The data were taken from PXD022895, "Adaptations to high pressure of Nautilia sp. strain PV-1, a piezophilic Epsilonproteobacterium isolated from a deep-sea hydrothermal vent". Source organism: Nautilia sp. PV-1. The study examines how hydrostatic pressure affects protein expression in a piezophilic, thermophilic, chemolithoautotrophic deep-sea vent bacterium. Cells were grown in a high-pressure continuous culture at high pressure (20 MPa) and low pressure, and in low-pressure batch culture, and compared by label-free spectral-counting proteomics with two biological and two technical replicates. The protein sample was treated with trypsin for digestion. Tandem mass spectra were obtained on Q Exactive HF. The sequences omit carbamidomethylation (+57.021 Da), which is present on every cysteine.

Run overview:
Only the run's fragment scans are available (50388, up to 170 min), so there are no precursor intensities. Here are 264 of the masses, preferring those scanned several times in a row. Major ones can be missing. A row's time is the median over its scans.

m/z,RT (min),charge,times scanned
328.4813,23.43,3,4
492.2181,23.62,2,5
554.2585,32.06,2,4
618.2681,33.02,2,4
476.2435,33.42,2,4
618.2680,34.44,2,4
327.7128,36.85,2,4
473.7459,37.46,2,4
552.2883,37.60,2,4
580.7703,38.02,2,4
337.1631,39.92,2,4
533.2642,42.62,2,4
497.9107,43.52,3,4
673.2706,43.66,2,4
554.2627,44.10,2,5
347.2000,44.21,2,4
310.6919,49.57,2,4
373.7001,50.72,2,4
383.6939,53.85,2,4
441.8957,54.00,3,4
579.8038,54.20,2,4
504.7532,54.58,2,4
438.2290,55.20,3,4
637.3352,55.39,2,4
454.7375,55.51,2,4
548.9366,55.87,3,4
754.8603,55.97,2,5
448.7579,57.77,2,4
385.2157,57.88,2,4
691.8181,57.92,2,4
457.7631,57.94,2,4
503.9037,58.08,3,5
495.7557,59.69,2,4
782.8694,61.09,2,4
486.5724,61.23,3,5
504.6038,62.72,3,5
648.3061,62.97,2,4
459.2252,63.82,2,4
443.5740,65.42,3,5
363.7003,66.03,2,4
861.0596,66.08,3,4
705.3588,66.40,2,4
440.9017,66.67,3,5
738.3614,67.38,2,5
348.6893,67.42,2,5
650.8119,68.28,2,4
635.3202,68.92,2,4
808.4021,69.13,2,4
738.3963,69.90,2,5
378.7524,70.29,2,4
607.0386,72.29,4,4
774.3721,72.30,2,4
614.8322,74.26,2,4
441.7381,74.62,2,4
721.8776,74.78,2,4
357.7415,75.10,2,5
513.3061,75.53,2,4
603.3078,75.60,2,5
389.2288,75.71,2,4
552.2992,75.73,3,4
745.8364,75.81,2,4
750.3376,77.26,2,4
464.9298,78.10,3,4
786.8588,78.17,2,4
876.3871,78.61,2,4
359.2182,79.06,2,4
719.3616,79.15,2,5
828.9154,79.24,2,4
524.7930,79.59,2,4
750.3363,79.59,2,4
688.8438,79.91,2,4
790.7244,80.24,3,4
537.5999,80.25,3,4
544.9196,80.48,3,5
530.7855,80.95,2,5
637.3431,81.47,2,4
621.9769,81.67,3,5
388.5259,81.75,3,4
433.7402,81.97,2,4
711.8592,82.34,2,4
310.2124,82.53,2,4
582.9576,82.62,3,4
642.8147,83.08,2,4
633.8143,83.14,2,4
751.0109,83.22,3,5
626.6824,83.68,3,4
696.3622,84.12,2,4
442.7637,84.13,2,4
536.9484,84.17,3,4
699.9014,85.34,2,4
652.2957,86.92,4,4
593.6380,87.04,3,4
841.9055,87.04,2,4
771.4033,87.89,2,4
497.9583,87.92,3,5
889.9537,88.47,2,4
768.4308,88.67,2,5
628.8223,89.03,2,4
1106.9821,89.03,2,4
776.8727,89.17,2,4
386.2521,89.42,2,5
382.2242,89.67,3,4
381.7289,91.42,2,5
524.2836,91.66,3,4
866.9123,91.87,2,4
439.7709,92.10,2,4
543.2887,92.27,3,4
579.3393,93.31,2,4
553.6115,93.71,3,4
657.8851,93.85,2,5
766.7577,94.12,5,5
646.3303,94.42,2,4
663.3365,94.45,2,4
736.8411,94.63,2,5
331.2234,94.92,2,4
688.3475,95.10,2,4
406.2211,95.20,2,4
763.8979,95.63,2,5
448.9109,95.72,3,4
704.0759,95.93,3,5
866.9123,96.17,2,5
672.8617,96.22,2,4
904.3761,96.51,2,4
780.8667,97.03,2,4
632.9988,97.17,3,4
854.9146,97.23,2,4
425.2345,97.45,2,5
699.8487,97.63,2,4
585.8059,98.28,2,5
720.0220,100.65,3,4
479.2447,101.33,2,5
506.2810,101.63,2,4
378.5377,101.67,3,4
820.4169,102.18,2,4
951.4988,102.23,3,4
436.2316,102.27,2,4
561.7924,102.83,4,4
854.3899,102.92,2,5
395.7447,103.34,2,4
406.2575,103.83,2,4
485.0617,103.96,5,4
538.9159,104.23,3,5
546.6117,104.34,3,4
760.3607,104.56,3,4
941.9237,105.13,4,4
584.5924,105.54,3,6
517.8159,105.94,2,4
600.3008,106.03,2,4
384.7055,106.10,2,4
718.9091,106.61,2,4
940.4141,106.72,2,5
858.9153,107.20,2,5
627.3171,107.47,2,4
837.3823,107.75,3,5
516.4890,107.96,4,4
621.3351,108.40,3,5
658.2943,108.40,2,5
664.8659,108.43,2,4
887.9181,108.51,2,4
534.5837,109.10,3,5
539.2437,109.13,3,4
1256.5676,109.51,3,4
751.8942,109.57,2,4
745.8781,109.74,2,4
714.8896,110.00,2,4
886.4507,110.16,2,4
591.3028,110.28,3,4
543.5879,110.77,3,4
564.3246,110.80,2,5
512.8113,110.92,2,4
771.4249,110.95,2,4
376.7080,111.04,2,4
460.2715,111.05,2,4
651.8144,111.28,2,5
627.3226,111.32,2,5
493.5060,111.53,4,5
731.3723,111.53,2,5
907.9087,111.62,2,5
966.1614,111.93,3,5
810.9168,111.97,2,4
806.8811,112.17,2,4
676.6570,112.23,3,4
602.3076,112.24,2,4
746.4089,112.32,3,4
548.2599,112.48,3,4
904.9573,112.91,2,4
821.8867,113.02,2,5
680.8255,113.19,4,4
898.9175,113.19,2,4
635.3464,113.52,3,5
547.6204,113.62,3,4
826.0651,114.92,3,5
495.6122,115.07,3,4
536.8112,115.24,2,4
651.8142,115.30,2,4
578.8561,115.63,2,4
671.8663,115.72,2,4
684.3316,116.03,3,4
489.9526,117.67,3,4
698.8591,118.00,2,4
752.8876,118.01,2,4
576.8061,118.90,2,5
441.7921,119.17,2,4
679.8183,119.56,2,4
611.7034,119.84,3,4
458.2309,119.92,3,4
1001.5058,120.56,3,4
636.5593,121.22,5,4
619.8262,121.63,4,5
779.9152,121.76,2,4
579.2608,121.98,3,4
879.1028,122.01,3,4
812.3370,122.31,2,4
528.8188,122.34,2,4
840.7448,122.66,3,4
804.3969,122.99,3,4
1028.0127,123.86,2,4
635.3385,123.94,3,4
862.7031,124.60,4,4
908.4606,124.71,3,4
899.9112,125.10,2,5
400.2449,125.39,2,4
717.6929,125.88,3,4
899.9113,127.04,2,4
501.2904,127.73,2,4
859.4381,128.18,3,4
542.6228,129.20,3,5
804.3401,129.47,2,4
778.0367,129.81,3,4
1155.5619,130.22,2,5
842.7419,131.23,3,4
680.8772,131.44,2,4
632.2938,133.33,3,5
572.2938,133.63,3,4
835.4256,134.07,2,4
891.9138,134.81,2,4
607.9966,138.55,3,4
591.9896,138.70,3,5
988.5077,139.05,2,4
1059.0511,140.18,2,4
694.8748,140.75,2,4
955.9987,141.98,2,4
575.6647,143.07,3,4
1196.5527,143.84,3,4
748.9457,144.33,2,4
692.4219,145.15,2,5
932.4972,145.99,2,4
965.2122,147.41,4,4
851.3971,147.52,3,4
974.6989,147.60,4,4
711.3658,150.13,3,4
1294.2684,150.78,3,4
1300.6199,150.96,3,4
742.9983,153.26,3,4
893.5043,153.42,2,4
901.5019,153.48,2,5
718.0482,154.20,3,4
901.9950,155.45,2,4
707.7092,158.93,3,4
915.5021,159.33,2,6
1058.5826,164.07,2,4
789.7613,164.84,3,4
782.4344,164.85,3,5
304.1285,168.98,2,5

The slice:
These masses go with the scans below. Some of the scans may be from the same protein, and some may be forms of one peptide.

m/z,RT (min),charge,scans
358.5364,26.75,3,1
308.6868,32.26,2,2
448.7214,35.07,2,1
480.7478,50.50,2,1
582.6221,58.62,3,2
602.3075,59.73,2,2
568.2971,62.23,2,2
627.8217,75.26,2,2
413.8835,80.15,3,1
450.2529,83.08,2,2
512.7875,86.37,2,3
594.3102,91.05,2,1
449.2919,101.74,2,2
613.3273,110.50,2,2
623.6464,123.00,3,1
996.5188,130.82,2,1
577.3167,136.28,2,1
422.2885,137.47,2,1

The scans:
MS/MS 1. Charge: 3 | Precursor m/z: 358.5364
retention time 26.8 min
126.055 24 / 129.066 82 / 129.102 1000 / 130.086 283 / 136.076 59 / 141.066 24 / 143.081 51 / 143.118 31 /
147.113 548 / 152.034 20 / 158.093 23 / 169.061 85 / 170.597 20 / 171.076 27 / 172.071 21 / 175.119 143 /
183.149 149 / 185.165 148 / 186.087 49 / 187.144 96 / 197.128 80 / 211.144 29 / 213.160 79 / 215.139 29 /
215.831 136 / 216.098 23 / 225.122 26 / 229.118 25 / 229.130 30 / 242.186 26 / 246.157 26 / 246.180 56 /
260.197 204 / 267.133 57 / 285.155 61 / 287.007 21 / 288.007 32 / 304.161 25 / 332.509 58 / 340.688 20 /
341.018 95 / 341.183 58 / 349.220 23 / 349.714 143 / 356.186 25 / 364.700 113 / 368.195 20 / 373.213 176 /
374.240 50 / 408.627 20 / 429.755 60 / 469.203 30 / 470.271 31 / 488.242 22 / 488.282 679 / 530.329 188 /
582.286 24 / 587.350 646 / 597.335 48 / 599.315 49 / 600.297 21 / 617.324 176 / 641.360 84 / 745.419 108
Matches:
1) NTLKENNIK, 99%
Peak annotations: 129.102 [y1-H2O]; 130.086 [y1-NH3]; 147.113 [y1]; 216.098 [b2]; 242.186 [y2-H2O]; 260.197 [y2]; 364.700 [y6-NH3^2+]; 373.213 [y6^2+]; 374.240 [y3]; 429.755 [y7^2+]; 470.271 [y4-H2O]; 488.282 [y4]; 599.315 [y5-H2O]; 600.297 [y5-NH3]; 617.324 [y5]; 745.419 [y6]

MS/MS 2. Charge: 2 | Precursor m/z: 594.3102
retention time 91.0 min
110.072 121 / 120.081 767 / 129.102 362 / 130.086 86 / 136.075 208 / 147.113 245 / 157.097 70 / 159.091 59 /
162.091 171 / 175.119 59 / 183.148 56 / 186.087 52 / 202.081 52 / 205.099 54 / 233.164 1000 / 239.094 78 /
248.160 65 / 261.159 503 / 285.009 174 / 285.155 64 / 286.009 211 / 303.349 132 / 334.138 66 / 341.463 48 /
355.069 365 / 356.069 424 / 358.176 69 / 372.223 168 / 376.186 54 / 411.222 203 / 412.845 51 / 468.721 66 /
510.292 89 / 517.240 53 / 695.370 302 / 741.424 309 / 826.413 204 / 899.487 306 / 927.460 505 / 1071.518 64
Matches:
1) FITMGQVYTK, 99%
Peak annotations: 120.081 [Imm-F]; 129.102 [y1-H2O]; 130.086 [y1-NH3]; 136.075 [Imm-Y]; 147.113 [y1]; 186.087 [GQ internal]; 233.164 [a2]; 248.160 [y2]; 261.159 [b2]; 285.155 [GQV internal]; 411.222 [y3]; 510.292 [y4]; 695.370 [y6]; 826.413 [y7]; 927.460 [y8]

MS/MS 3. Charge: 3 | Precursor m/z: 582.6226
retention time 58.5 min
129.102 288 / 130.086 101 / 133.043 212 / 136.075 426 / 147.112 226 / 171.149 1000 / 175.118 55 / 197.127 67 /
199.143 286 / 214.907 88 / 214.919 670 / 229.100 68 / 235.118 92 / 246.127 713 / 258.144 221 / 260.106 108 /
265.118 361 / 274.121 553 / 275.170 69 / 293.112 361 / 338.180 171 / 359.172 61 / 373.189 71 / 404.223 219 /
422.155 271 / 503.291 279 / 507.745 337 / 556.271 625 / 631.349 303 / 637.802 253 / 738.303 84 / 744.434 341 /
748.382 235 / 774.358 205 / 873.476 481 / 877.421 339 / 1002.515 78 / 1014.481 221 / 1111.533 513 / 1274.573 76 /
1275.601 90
Matches:
1) VVCIYPHEGTSEVQK, 99%
Peak annotations: 129.102 [y1-H2O]; 130.086 [y1-NH3]; 133.043 [Imm-C(cam)]; 136.075 [Imm-Y]; 147.112 [y1]; 171.149 [a2]; 199.143 [b2]; 235.118 [PH internal]; 246.127 [CI-CO internal]; 258.144 [y2-NH3]; 260.106 [VC internal]; 274.121 [CI internal]; 275.170 [y2]; 359.172 [b3]; 373.189 [VCI internal]; 507.745 [y9^2+]; 556.271 [y10^2+]; 637.802 [y11^2+]; 748.382 [y7]; 774.358 [y13^2+]; 877.421 [y8]; 1014.481 [y9]; 1111.533 [y10]

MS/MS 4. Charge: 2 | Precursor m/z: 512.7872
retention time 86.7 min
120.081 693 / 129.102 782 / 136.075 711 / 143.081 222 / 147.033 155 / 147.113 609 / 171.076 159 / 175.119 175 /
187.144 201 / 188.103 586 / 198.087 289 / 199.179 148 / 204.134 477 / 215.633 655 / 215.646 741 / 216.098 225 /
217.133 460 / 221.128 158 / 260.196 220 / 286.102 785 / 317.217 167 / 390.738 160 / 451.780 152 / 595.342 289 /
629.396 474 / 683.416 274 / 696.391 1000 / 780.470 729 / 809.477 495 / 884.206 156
Matches:
1) NTLTFSTLK, 99%
Peak annotations: 120.081 [Imm-F]; 129.102 [y1-H2O]; 147.113 [y1]; 188.103 [a2]; 198.087 [b2-H2O]; 216.098 [b2]; 260.196 [y2]; 595.342 [y5]; 696.391 [y6]; 809.477 [y7]

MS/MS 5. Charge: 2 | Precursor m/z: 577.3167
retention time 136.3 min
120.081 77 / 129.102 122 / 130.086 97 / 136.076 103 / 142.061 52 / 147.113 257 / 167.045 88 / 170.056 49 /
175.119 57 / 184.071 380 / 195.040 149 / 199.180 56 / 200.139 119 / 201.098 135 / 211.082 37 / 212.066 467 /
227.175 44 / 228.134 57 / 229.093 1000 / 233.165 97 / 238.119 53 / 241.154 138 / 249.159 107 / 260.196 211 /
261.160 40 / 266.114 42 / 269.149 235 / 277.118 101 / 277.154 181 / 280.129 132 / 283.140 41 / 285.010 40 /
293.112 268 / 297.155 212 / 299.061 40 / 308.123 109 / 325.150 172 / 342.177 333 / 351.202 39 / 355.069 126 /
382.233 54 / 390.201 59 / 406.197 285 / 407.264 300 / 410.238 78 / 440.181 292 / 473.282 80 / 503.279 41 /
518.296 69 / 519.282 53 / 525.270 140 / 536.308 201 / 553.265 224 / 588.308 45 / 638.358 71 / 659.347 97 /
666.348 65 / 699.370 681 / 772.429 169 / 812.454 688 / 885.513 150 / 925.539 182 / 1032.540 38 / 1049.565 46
Matches:
1) NNILYEFIK, 99%
Peak annotations: 120.081 [Imm-F]; 129.102 [y1-H2O]; 130.086 [y1-NH3]; 136.076 [Imm-Y]; 147.113 [y1]; 199.180 [IL-CO internal]; 200.139 [NI-CO internal]; 201.098 [a2]; 211.082 [b2-H2O]; 212.066 [b2-NH3]; 227.175 [IL internal]; 228.134 [NI internal]; 229.093 [b2]; 233.165 [FI-CO internal]; 249.159 [LY-CO internal]; 260.196 [y2]; 261.160 [FI internal]; 277.118 [EF internal]; 277.154 [LY internal]; 293.112 [YE internal]; 325.150 [b3-NH3]; 342.177 [b3]; 390.201 [EFI internal]; 406.197 [LYE internal]; 407.264 [y3]; 440.181 [YEF internal]; 518.296 [y4-H2O]; 519.282 [y4-NH3]; 536.308 [y4]; 553.265 [LYEF internal]; 699.370 [y5]; 812.454 [y6]; 925.539 [y7]

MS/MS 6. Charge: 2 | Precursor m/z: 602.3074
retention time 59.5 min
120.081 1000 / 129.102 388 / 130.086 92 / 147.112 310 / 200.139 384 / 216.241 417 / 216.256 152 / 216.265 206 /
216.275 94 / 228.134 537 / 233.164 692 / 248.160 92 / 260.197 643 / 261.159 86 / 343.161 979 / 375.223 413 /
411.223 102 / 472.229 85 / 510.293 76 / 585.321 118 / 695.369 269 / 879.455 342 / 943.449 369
Against scan 2, the neutral mass is about 15.99 Da heavier. Recurring here: that scan's b2, y1, y2, y3, y4 and y6. Moved by the same mass: scan 2's y8 to 943.449.
Matches:
1) FITM[Oxidation]GQVYTK, 99%
Peak annotations: 120.081 [Imm-F]; 129.102 [y1-H2O]; 130.086 [y1-NH3]; 147.112 [y1]; 200.139 [QV-CO internal]; 228.134 [QV internal]; 233.164 [a2]; 248.160 [y2]; 261.159 [b2]; 411.223 [y3]; 472.229 [y8^2+]; 510.293 [y4]; 695.369 [y6]; 879.455 [y8-CH4SO]; 943.449 [y8]

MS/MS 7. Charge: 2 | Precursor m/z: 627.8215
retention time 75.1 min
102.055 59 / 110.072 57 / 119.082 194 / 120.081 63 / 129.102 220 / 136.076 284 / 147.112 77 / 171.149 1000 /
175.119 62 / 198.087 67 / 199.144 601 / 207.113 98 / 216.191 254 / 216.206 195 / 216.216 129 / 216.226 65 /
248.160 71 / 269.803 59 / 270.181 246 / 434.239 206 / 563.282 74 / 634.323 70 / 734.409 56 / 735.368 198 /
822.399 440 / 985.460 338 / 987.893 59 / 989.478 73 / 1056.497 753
Matches:
1) VVAYSTAEWTK, 99%
Peak annotations: 102.055 [Imm-E]; 129.102 [y1-H2O]; 136.076 [Imm-Y]; 147.112 [y1]; 171.149 [a2]; 199.144 [b2]; 248.160 [y2]; 270.181 [b3]; 434.239 [y3]; 563.282 [y4]; 634.323 [y5]; 735.368 [y6]; 822.399 [y7]; 985.460 [y8]; 989.478 [b9-H2O]; 1056.497 [y9]

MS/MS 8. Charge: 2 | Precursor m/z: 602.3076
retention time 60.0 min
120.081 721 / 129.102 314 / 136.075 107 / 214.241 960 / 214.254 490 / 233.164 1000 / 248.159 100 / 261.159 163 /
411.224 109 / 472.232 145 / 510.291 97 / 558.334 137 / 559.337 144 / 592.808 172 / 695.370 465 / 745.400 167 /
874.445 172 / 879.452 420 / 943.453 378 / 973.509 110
The same precursor as scan 6 and at about the same time. The peaks in common include scan 6's b2, y2, y3, y4, y6, y8 and y8^2+.
Matches:
1) FITM[Oxidation]GQVYTK, 99%
Peak annotations: 120.081 [Imm-F]; 129.102 [y1-H2O]; 136.075 [Imm-Y]; 233.164 [a2]; 248.159 [y2]; 261.159 [b2]; 411.224 [y3]; 472.232 [y8^2+]; 510.291 [y4]; 695.370 [y6]; 879.452 [y8-CH4SO]; 943.453 [y8]

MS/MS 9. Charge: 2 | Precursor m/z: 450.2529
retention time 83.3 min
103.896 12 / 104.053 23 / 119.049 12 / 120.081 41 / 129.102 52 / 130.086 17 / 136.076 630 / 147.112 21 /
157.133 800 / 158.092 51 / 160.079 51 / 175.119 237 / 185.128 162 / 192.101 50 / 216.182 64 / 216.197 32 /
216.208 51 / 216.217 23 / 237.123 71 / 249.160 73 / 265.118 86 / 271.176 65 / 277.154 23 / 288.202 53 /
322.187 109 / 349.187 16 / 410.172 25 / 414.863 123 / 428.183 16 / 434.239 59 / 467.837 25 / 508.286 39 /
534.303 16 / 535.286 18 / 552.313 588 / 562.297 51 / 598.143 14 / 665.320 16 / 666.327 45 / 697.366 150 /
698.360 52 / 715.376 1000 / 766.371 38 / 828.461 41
Matches:
1) ALYTYLR, 99%
Peak annotations: 136.076 [Imm-Y]; 157.133 [a2]; 158.092 [y1-NH3]; 175.119 [y1]; 185.128 [b2]; 237.123 [YT-CO internal]; 249.160 [LY-CO internal]; 265.118 [YT internal]; 271.176 [y2-NH3]; 277.154 [LY internal]; 288.202 [y2]; 349.187 [y5-H2O^2+]; 410.172 [YTY-H2O internal]; 428.183 [YTY internal]; 434.239 [y3-NH3]; 534.303 [y4-H2O]; 535.286 [y4-NH3]; 552.313 [y4]; 697.366 [y5-H2O]; 715.376 [y5]; 828.461 [y6]

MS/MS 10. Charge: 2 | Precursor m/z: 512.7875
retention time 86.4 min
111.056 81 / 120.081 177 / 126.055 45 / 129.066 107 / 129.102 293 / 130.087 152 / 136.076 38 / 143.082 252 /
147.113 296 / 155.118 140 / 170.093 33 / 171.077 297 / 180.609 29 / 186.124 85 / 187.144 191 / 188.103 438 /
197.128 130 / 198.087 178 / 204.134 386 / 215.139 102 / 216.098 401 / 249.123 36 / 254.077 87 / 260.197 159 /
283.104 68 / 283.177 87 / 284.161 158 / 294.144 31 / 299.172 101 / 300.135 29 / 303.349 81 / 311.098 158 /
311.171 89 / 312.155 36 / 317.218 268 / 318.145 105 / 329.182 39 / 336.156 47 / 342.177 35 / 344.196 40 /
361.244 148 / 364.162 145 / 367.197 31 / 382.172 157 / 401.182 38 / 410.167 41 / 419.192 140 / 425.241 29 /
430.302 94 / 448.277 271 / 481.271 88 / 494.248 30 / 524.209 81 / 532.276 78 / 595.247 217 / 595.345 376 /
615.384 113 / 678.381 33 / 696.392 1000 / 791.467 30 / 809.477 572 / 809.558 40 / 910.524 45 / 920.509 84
Same precursor as scan 4 and at about the same time. The peaks in common include that scan's b2, y1, y2, y5, y6 and y7.
Matches:
1) NTLTFSTLK, 99%
Peak annotations: 120.081 [Imm-F]; 129.102 [y1-H2O]; 130.087 [y1-NH3]; 147.113 [y1]; 187.144 [TL-CO internal]; 188.103 [a2]; 197.128 [TL-H2O internal]; 198.087 [b2-H2O]; 215.139 [TL internal]; 216.098 [b2]; 249.123 [TF internal]; 260.197 [y2]; 311.171 [b3-H2O]; 312.155 [b3-NH3]; 318.145 [TFS-H2O internal]; 329.182 [b3]; 336.156 [TFS internal]; 361.244 [y3]; 448.277 [y4]; 595.345 [y5]; 678.381 [y6-H2O]; 696.392 [y6]; 791.467 [y7-H2O]; 809.477 [y7]; 910.524 [y8]

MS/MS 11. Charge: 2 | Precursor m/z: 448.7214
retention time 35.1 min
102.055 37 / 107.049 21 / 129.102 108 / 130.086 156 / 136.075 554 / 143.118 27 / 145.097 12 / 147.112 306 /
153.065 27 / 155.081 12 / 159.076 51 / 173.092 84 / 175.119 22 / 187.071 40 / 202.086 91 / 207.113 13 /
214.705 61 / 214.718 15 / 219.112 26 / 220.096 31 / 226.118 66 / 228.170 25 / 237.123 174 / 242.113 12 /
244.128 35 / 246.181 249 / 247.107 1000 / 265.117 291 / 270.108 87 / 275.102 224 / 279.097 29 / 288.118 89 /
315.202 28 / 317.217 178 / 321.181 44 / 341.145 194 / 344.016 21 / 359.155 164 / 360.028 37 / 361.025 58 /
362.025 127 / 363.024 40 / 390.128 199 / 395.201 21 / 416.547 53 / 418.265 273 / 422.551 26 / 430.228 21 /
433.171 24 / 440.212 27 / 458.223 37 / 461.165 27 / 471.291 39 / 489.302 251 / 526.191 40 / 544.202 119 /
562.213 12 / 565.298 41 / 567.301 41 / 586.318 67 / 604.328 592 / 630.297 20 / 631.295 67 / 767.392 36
Matches: no confident match

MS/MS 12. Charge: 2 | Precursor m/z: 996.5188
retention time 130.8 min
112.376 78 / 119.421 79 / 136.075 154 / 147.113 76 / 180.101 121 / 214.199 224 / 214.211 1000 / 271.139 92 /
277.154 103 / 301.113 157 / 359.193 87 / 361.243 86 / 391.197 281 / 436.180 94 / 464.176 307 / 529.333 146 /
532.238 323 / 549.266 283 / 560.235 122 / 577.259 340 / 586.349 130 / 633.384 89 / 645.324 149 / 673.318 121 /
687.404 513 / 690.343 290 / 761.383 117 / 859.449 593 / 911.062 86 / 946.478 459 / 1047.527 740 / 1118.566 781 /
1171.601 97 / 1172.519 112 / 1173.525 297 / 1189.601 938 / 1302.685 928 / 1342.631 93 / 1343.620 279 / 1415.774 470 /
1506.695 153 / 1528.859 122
Matches:
1) GENYLILAATSGDTGPATLK, 99%
Peak annotations: 136.075 [Imm-Y]; 147.113 [y1]; 277.154 [YL internal]; 301.113 [b3]; 361.243 [y3]; 391.197 [NYL internal]; 436.180 [a4]; 464.176 [b4]; 529.333 [y5]; 549.266 [a5]; 560.235 [b5-NH3]; 577.259 [b5]; 586.349 [y6]; 673.318 [b6-NH3]; 687.404 [y7]; 690.343 [b6]; 859.449 [y9]; 946.478 [y10]; 1047.527 [y11]; 1118.566 [y12]; 1171.601 [y13-H2O]; 1189.601 [y13]; 1302.685 [y14]; 1415.774 [y15]; 1528.859 [y16]

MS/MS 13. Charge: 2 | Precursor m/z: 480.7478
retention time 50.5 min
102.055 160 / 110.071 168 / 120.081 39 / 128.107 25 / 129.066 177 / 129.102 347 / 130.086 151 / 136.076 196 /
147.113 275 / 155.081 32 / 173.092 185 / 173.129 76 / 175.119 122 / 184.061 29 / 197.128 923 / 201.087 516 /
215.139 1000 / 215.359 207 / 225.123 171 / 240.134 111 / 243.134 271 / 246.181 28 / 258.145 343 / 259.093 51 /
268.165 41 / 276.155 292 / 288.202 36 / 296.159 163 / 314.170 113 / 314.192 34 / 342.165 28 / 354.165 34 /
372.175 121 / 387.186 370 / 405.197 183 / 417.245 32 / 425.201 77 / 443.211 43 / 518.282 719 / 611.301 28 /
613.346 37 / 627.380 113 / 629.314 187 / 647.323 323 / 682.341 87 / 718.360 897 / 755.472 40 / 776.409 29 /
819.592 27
Matches:
1) EIAELEEK, 99%
Peak annotations: 102.055 [a1]; 129.102 [y1-H2O]; 130.086 [y1-NH3]; 147.113 [y1]; 173.092 [AE-CO internal]; 201.087 [AE internal]; 215.139 [a2]; 225.123 [b2-H2O]; 243.134 [b2]; 258.145 [y2-H2O]; 259.093 [EE internal]; 276.155 [y2]; 296.159 [b3-H2O]; 314.170 [b3]; 354.165 [ELE-H2O internal]; 372.175 [ELE internal]; 387.186 [y3-H2O]; 405.197 [y3]; 425.201 [b4-H2O]; 443.211 [b4]; 518.282 [y4]; 629.314 [y5-H2O]; 647.323 [y5]; 718.360 [y6]

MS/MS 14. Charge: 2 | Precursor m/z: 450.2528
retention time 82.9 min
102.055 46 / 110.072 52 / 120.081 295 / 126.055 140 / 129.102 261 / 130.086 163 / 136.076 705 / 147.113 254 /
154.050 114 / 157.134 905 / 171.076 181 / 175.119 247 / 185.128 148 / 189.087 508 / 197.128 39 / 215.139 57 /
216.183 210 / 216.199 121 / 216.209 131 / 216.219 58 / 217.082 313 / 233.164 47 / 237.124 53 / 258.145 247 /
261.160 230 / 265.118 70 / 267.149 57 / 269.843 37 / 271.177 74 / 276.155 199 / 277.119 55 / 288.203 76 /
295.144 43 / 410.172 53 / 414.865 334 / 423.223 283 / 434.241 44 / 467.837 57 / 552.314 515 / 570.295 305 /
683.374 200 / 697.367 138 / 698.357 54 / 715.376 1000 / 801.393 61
The same precursor as scan 9 and at about the same time. Recurring here: that scan's b2, y1, y2, y4 and y5.
Matches:
1) ALYTYLR, 85%
2) another sequence or form, 15%
Peak annotations: 136.076 [Imm-Y]; 157.134 [a2]; 175.119 [y1]; 185.128 [b2]; 237.124 [YT-CO internal]; 265.118 [YT internal]; 271.177 [y2-NH3]; 288.203 [y2]; 434.241 [y3-NH3]; 552.314 [y4]; 697.367 [y5-H2O]; 698.357 [y5-NH3]; 715.376 [y5]

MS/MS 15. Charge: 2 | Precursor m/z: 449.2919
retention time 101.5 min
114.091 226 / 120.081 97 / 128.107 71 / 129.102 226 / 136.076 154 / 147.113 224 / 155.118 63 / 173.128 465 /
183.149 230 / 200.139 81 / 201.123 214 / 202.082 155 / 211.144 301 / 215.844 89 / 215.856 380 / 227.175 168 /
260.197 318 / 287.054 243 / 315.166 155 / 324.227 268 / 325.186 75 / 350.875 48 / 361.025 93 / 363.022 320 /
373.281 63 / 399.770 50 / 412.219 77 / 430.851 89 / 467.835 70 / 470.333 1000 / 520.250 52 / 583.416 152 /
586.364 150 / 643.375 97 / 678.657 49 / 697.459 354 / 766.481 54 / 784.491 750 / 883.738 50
Matches:
1) LSNLPILK, 99%
Peak annotations: 129.102 [y1-H2O]; 147.113 [y1]; 173.128 [a2]; 183.149 [LP-CO internal]; 201.123 [b2]; 202.082 [SN internal]; 211.144 [LP internal]; 227.175 [IL internal]; 260.197 [y2]; 315.166 [b3]; 324.227 [LPI internal]; 325.186 [NLP internal]; 373.281 [y3]; 412.219 [SNLP internal]; 470.333 [y4]; 583.416 [y5]; 697.459 [y6]; 766.481 [y7-H2O]; 784.491 [y7]

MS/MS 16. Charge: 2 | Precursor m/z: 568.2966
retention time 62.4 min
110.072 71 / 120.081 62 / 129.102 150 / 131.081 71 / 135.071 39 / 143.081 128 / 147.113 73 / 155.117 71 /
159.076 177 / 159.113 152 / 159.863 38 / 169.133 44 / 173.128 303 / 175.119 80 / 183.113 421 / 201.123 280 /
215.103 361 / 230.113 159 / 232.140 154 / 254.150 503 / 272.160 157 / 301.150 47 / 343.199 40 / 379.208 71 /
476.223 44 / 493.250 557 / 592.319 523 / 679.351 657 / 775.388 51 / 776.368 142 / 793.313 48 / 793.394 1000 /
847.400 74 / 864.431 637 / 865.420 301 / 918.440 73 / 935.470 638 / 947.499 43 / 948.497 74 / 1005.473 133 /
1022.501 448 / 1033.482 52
Matches:
1) LSAANSVNFGR, 99%
Peak annotations: 120.081 [Imm-F]; 131.081 [SA-CO internal]; 143.081 [AA internal]; 159.076 [SA internal]; 173.128 [a2]; 175.119 [y1]; 183.113 [b2-H2O]; 201.123 [b2]; 230.113 [SAA internal]; 232.140 [y2]; 254.150 [b3-H2O]; 272.160 [b3]; 301.150 [NSV internal]; 343.199 [b4]; 379.208 [y3]; 476.223 [y4-NH3]; 493.250 [y4]; 592.319 [y5]; 679.351 [y6]; 775.388 [y7-H2O]; 776.368 [y7-NH3]; 793.394 [y7]; 847.400 [y8-NH3]; 864.431 [y8]; 918.440 [y9-NH3]; 935.470 [y9]; 1005.473 [y10-NH3]; 1022.501 [y10]

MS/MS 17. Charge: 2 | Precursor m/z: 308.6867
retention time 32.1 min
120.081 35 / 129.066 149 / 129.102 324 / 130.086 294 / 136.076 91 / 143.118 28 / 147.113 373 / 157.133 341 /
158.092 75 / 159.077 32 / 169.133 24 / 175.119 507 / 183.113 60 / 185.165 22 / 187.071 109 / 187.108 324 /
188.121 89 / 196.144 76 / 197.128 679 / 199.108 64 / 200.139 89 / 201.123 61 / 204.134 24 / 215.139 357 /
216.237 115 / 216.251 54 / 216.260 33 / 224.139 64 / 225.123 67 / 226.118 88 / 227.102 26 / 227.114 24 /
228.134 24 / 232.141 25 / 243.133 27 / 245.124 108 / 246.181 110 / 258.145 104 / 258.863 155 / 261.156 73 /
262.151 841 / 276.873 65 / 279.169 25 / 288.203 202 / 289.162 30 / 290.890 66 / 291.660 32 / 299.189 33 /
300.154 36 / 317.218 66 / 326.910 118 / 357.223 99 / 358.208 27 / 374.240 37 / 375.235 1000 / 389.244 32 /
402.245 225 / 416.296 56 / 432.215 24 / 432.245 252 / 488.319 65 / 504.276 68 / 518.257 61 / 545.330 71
Matches: no confident match

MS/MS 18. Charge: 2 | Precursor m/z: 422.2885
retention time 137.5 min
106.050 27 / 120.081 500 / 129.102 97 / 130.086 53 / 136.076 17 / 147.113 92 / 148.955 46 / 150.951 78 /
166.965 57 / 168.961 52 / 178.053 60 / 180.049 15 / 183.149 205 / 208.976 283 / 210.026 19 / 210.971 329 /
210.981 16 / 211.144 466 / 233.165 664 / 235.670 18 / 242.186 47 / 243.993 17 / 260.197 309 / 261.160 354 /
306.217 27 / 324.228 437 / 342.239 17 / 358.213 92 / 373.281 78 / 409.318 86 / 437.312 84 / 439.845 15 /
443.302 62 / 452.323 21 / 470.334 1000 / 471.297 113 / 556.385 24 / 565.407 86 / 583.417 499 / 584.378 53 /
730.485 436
Matches:
1) IFLPLLK, 99%
Peak annotations: 120.081 [Imm-F]; 129.102 [y1-H2O]; 130.086 [y1-NH3]; 147.113 [y1]; 183.149 [LP-CO internal]; 211.144 [LP internal]; 233.165 [a2]; 235.670 [y4^2+]; 242.186 [y2-H2O]; 260.197 [y2]; 261.160 [b2]; 324.228 [LPL internal]; 358.213 [FLP internal]; 373.281 [y3]; 437.312 [LPLL internal]; 443.302 [a4]; 452.323 [y4-H2O]; 470.334 [y4]; 471.297 [b4]; 556.385 [a5]; 583.417 [y5]; 584.378 [b5]; 730.485 [y6]

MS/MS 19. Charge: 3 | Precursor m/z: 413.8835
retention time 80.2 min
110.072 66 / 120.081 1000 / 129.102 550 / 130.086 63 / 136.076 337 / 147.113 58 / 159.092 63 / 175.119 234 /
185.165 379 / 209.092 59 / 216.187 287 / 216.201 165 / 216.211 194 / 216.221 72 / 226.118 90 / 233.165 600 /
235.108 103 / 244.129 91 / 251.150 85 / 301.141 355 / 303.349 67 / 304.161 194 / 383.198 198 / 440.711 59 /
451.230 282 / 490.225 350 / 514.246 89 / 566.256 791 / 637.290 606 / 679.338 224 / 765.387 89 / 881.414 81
Matches:
1) VLFDKFGEER, 99%
Peak annotations: 120.081 [Imm-F]; 175.119 [y1]; 185.165 [a2]; 244.129 [DK internal]; 304.161 [y2]; 383.198 [y6^2+]; 440.711 [y7^2+]; 490.225 [y4]; 514.246 [y8^2+]; 637.290 [y5]; 765.387 [y6]

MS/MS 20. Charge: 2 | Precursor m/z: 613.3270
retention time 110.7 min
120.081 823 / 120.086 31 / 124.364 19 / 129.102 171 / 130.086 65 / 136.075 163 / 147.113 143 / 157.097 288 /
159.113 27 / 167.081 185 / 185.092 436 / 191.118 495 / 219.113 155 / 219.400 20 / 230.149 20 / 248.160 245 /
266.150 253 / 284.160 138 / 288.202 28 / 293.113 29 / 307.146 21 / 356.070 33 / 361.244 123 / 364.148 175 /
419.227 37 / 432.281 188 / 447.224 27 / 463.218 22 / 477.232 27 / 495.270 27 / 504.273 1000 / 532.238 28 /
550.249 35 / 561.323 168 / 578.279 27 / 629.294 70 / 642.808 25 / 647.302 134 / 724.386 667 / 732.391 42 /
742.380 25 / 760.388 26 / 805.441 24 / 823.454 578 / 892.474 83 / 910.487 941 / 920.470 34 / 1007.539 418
Matches:
1) FAPSVYEALTK, 99%
Peak annotations: 120.081 [Imm-F]; 129.102 [y1-H2O]; 130.086 [y1-NH3]; 136.075 [Imm-Y]; 147.113 [y1]; 157.097 [PS-CO internal]; 167.081 [PS-H2O internal]; 185.092 [PS internal]; 191.118 [a2]; 219.113 [b2]; 230.149 [y2-H2O]; 248.160 [y2]; 266.150 [PSV-H2O internal]; 284.160 [PSV internal]; 293.113 [YE internal]; 361.244 [y3]; 364.148 [YEA internal]; 432.281 [y4]; 447.224 [PSVY internal]; 463.218 [VYEA internal]; 477.232 [YEAL internal]; 495.270 [y9-H2O^2+]; 504.273 [y9^2+]; 561.323 [y5]; 647.302 [PSVYEA internal]; 724.386 [y6]; 805.441 [y7-H2O]; 823.454 [y7]; 892.474 [y8-H2O]; 910.487 [y8]; 1007.539 [y9]

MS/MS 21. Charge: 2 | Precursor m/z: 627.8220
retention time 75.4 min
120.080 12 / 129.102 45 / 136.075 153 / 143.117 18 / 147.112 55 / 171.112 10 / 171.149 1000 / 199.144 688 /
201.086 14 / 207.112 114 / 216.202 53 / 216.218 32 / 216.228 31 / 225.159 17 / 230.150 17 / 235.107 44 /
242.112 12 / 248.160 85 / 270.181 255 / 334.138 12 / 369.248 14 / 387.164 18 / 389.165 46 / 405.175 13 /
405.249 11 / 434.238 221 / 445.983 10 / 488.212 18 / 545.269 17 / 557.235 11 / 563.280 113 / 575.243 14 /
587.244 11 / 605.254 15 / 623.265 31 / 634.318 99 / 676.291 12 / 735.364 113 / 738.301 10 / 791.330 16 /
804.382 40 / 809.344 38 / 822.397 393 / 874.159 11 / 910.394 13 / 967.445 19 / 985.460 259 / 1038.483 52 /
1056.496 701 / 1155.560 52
The same precursor as scan 7 and at about the same time. The peaks in common include scan 7's y2, y3, y4, y5, y6, y7, y8 and y9.
Matches:
1) VVAYSTAEWTK, 99%
Peak annotations: 129.102 [y1-H2O]; 136.075 [Imm-Y]; 143.117 [VA-CO internal]; 147.112 [y1]; 171.112 [VA internal]; 171.149 [a2]; 199.144 [b2]; 201.086 [AE internal]; 207.112 [AY-CO internal]; 230.150 [y2-H2O]; 235.107 [AY internal]; 248.160 [y2]; 270.181 [b3]; 387.164 [AEW internal]; 389.165 [STAE internal]; 434.238 [y3]; 488.212 [TAEW internal]; 545.269 [y4-H2O]; 563.280 [y4]; 634.318 [y5]; 735.364 [y6]; 804.382 [y7-H2O]; 822.397 [y7]; 967.445 [y8-H2O]; 985.460 [y8]; 1038.483 [y9-H2O]; 1056.496 [y9]; 1155.560 [y10]

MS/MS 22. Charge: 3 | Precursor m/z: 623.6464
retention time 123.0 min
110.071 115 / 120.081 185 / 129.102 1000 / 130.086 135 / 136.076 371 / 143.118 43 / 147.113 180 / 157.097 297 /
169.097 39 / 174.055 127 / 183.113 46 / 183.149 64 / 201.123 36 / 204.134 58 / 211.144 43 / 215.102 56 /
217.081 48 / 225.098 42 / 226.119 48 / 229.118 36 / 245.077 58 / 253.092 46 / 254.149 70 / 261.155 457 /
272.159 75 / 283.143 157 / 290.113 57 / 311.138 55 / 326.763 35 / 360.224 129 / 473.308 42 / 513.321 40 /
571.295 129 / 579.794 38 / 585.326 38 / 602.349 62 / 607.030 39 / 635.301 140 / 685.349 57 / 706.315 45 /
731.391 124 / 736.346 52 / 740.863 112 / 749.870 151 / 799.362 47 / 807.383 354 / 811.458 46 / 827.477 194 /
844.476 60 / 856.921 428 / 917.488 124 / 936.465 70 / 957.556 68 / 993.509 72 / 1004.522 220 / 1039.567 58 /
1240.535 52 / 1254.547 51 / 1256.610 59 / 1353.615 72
Matches:
1) GVVDELDHSSVEELVGGK, 99%
Peak annotations: 110.071 [Imm-H]; 129.102 [a2]; 130.086 [y1-NH3]; 147.113 [y1]; 157.097 [b2]; 201.123 [LD-CO internal]; 204.134 [y2]; 215.102 [VD internal]; 217.081 [DE-CO internal]; 225.098 [HS internal]; 229.118 [LD internal]; 245.077 [DE internal]; 253.092 [DH internal]; 261.155 [y3]; 360.224 [y4]; 473.308 [y5]; 571.295 [y11^2+]; 585.326 [y6-NH3]; 602.349 [y6]; 685.349 [y13^2+]; 731.391 [y7]; 740.863 [y14-H2O^2+]; 749.870 [y14^2+]; 807.383 [y15^2+]; 856.921 [y16^2+]; 917.488 [y9]; 1004.522 [y10]; 1256.610 [y12]

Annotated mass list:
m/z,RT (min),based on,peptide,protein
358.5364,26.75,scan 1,NTLKENNIK,thrC
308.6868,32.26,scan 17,no label,-
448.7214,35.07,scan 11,no label,-
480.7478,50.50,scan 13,EIAELEEK,thrC
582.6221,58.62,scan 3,VVCIYPHEGTSEVQK,thrC
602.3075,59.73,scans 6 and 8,FITM[Oxidation]GQVYTK,3-polyprenyl-4hydroxybenzoate decarboxylase (B9LA18)
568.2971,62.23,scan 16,LSAANSVNFGR,thrC
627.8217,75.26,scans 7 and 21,VVAYSTAEWTK,thrC
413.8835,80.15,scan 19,VLFDKFGEER,thrC
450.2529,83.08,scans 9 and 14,ALYTYLR,thrC
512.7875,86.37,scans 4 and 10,NTLTFSTLK,Lipoprotein (B9L8S7)
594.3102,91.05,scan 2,FITMGQVYTK,3-polyprenyl-4hydroxybenzoate decarboxylase (B9LA18)
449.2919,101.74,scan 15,LSNLPILK,3-polyprenyl-4hydroxybenzoate decarboxylase (B9LA18)
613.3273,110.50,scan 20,FAPSVYEALTK,thrC
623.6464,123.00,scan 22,GVVDELDHSSVEELVGGK,3-polyprenyl-4hydroxybenzoate decarboxylase (B9LA18)
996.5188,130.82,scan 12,GENYLILAATSGDTGPATLK,thrC
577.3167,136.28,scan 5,NNILYEFIK,thrC
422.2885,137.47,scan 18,IFLPLLK,3-polyprenyl-4hydroxybenzoate decarboxylase (B9LA18)

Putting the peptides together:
- Scans 1, 3, 5, 7, 9, 12, 13, 14, 16, 19, 20 and 21: 10 peptides of Threonine synthase (thrC, B9L5S6, Nautilia profundicola). These scans cover residues 78-84, 134-153, 163-177, 215-234, 296-304, 334-343, 420-441 and 447-454 of its 506 residues.
- Scans 2, 6, 8, 15, 18 and 22: 4 peptides of 3-polyprenyl-4hydroxybenzoate decarboxylase (NAMH_1077, B9LA18, Nautilia profundicola). These scans cover residues 131-138, 147-156, 326-332 and 418-435 of its 598 residues.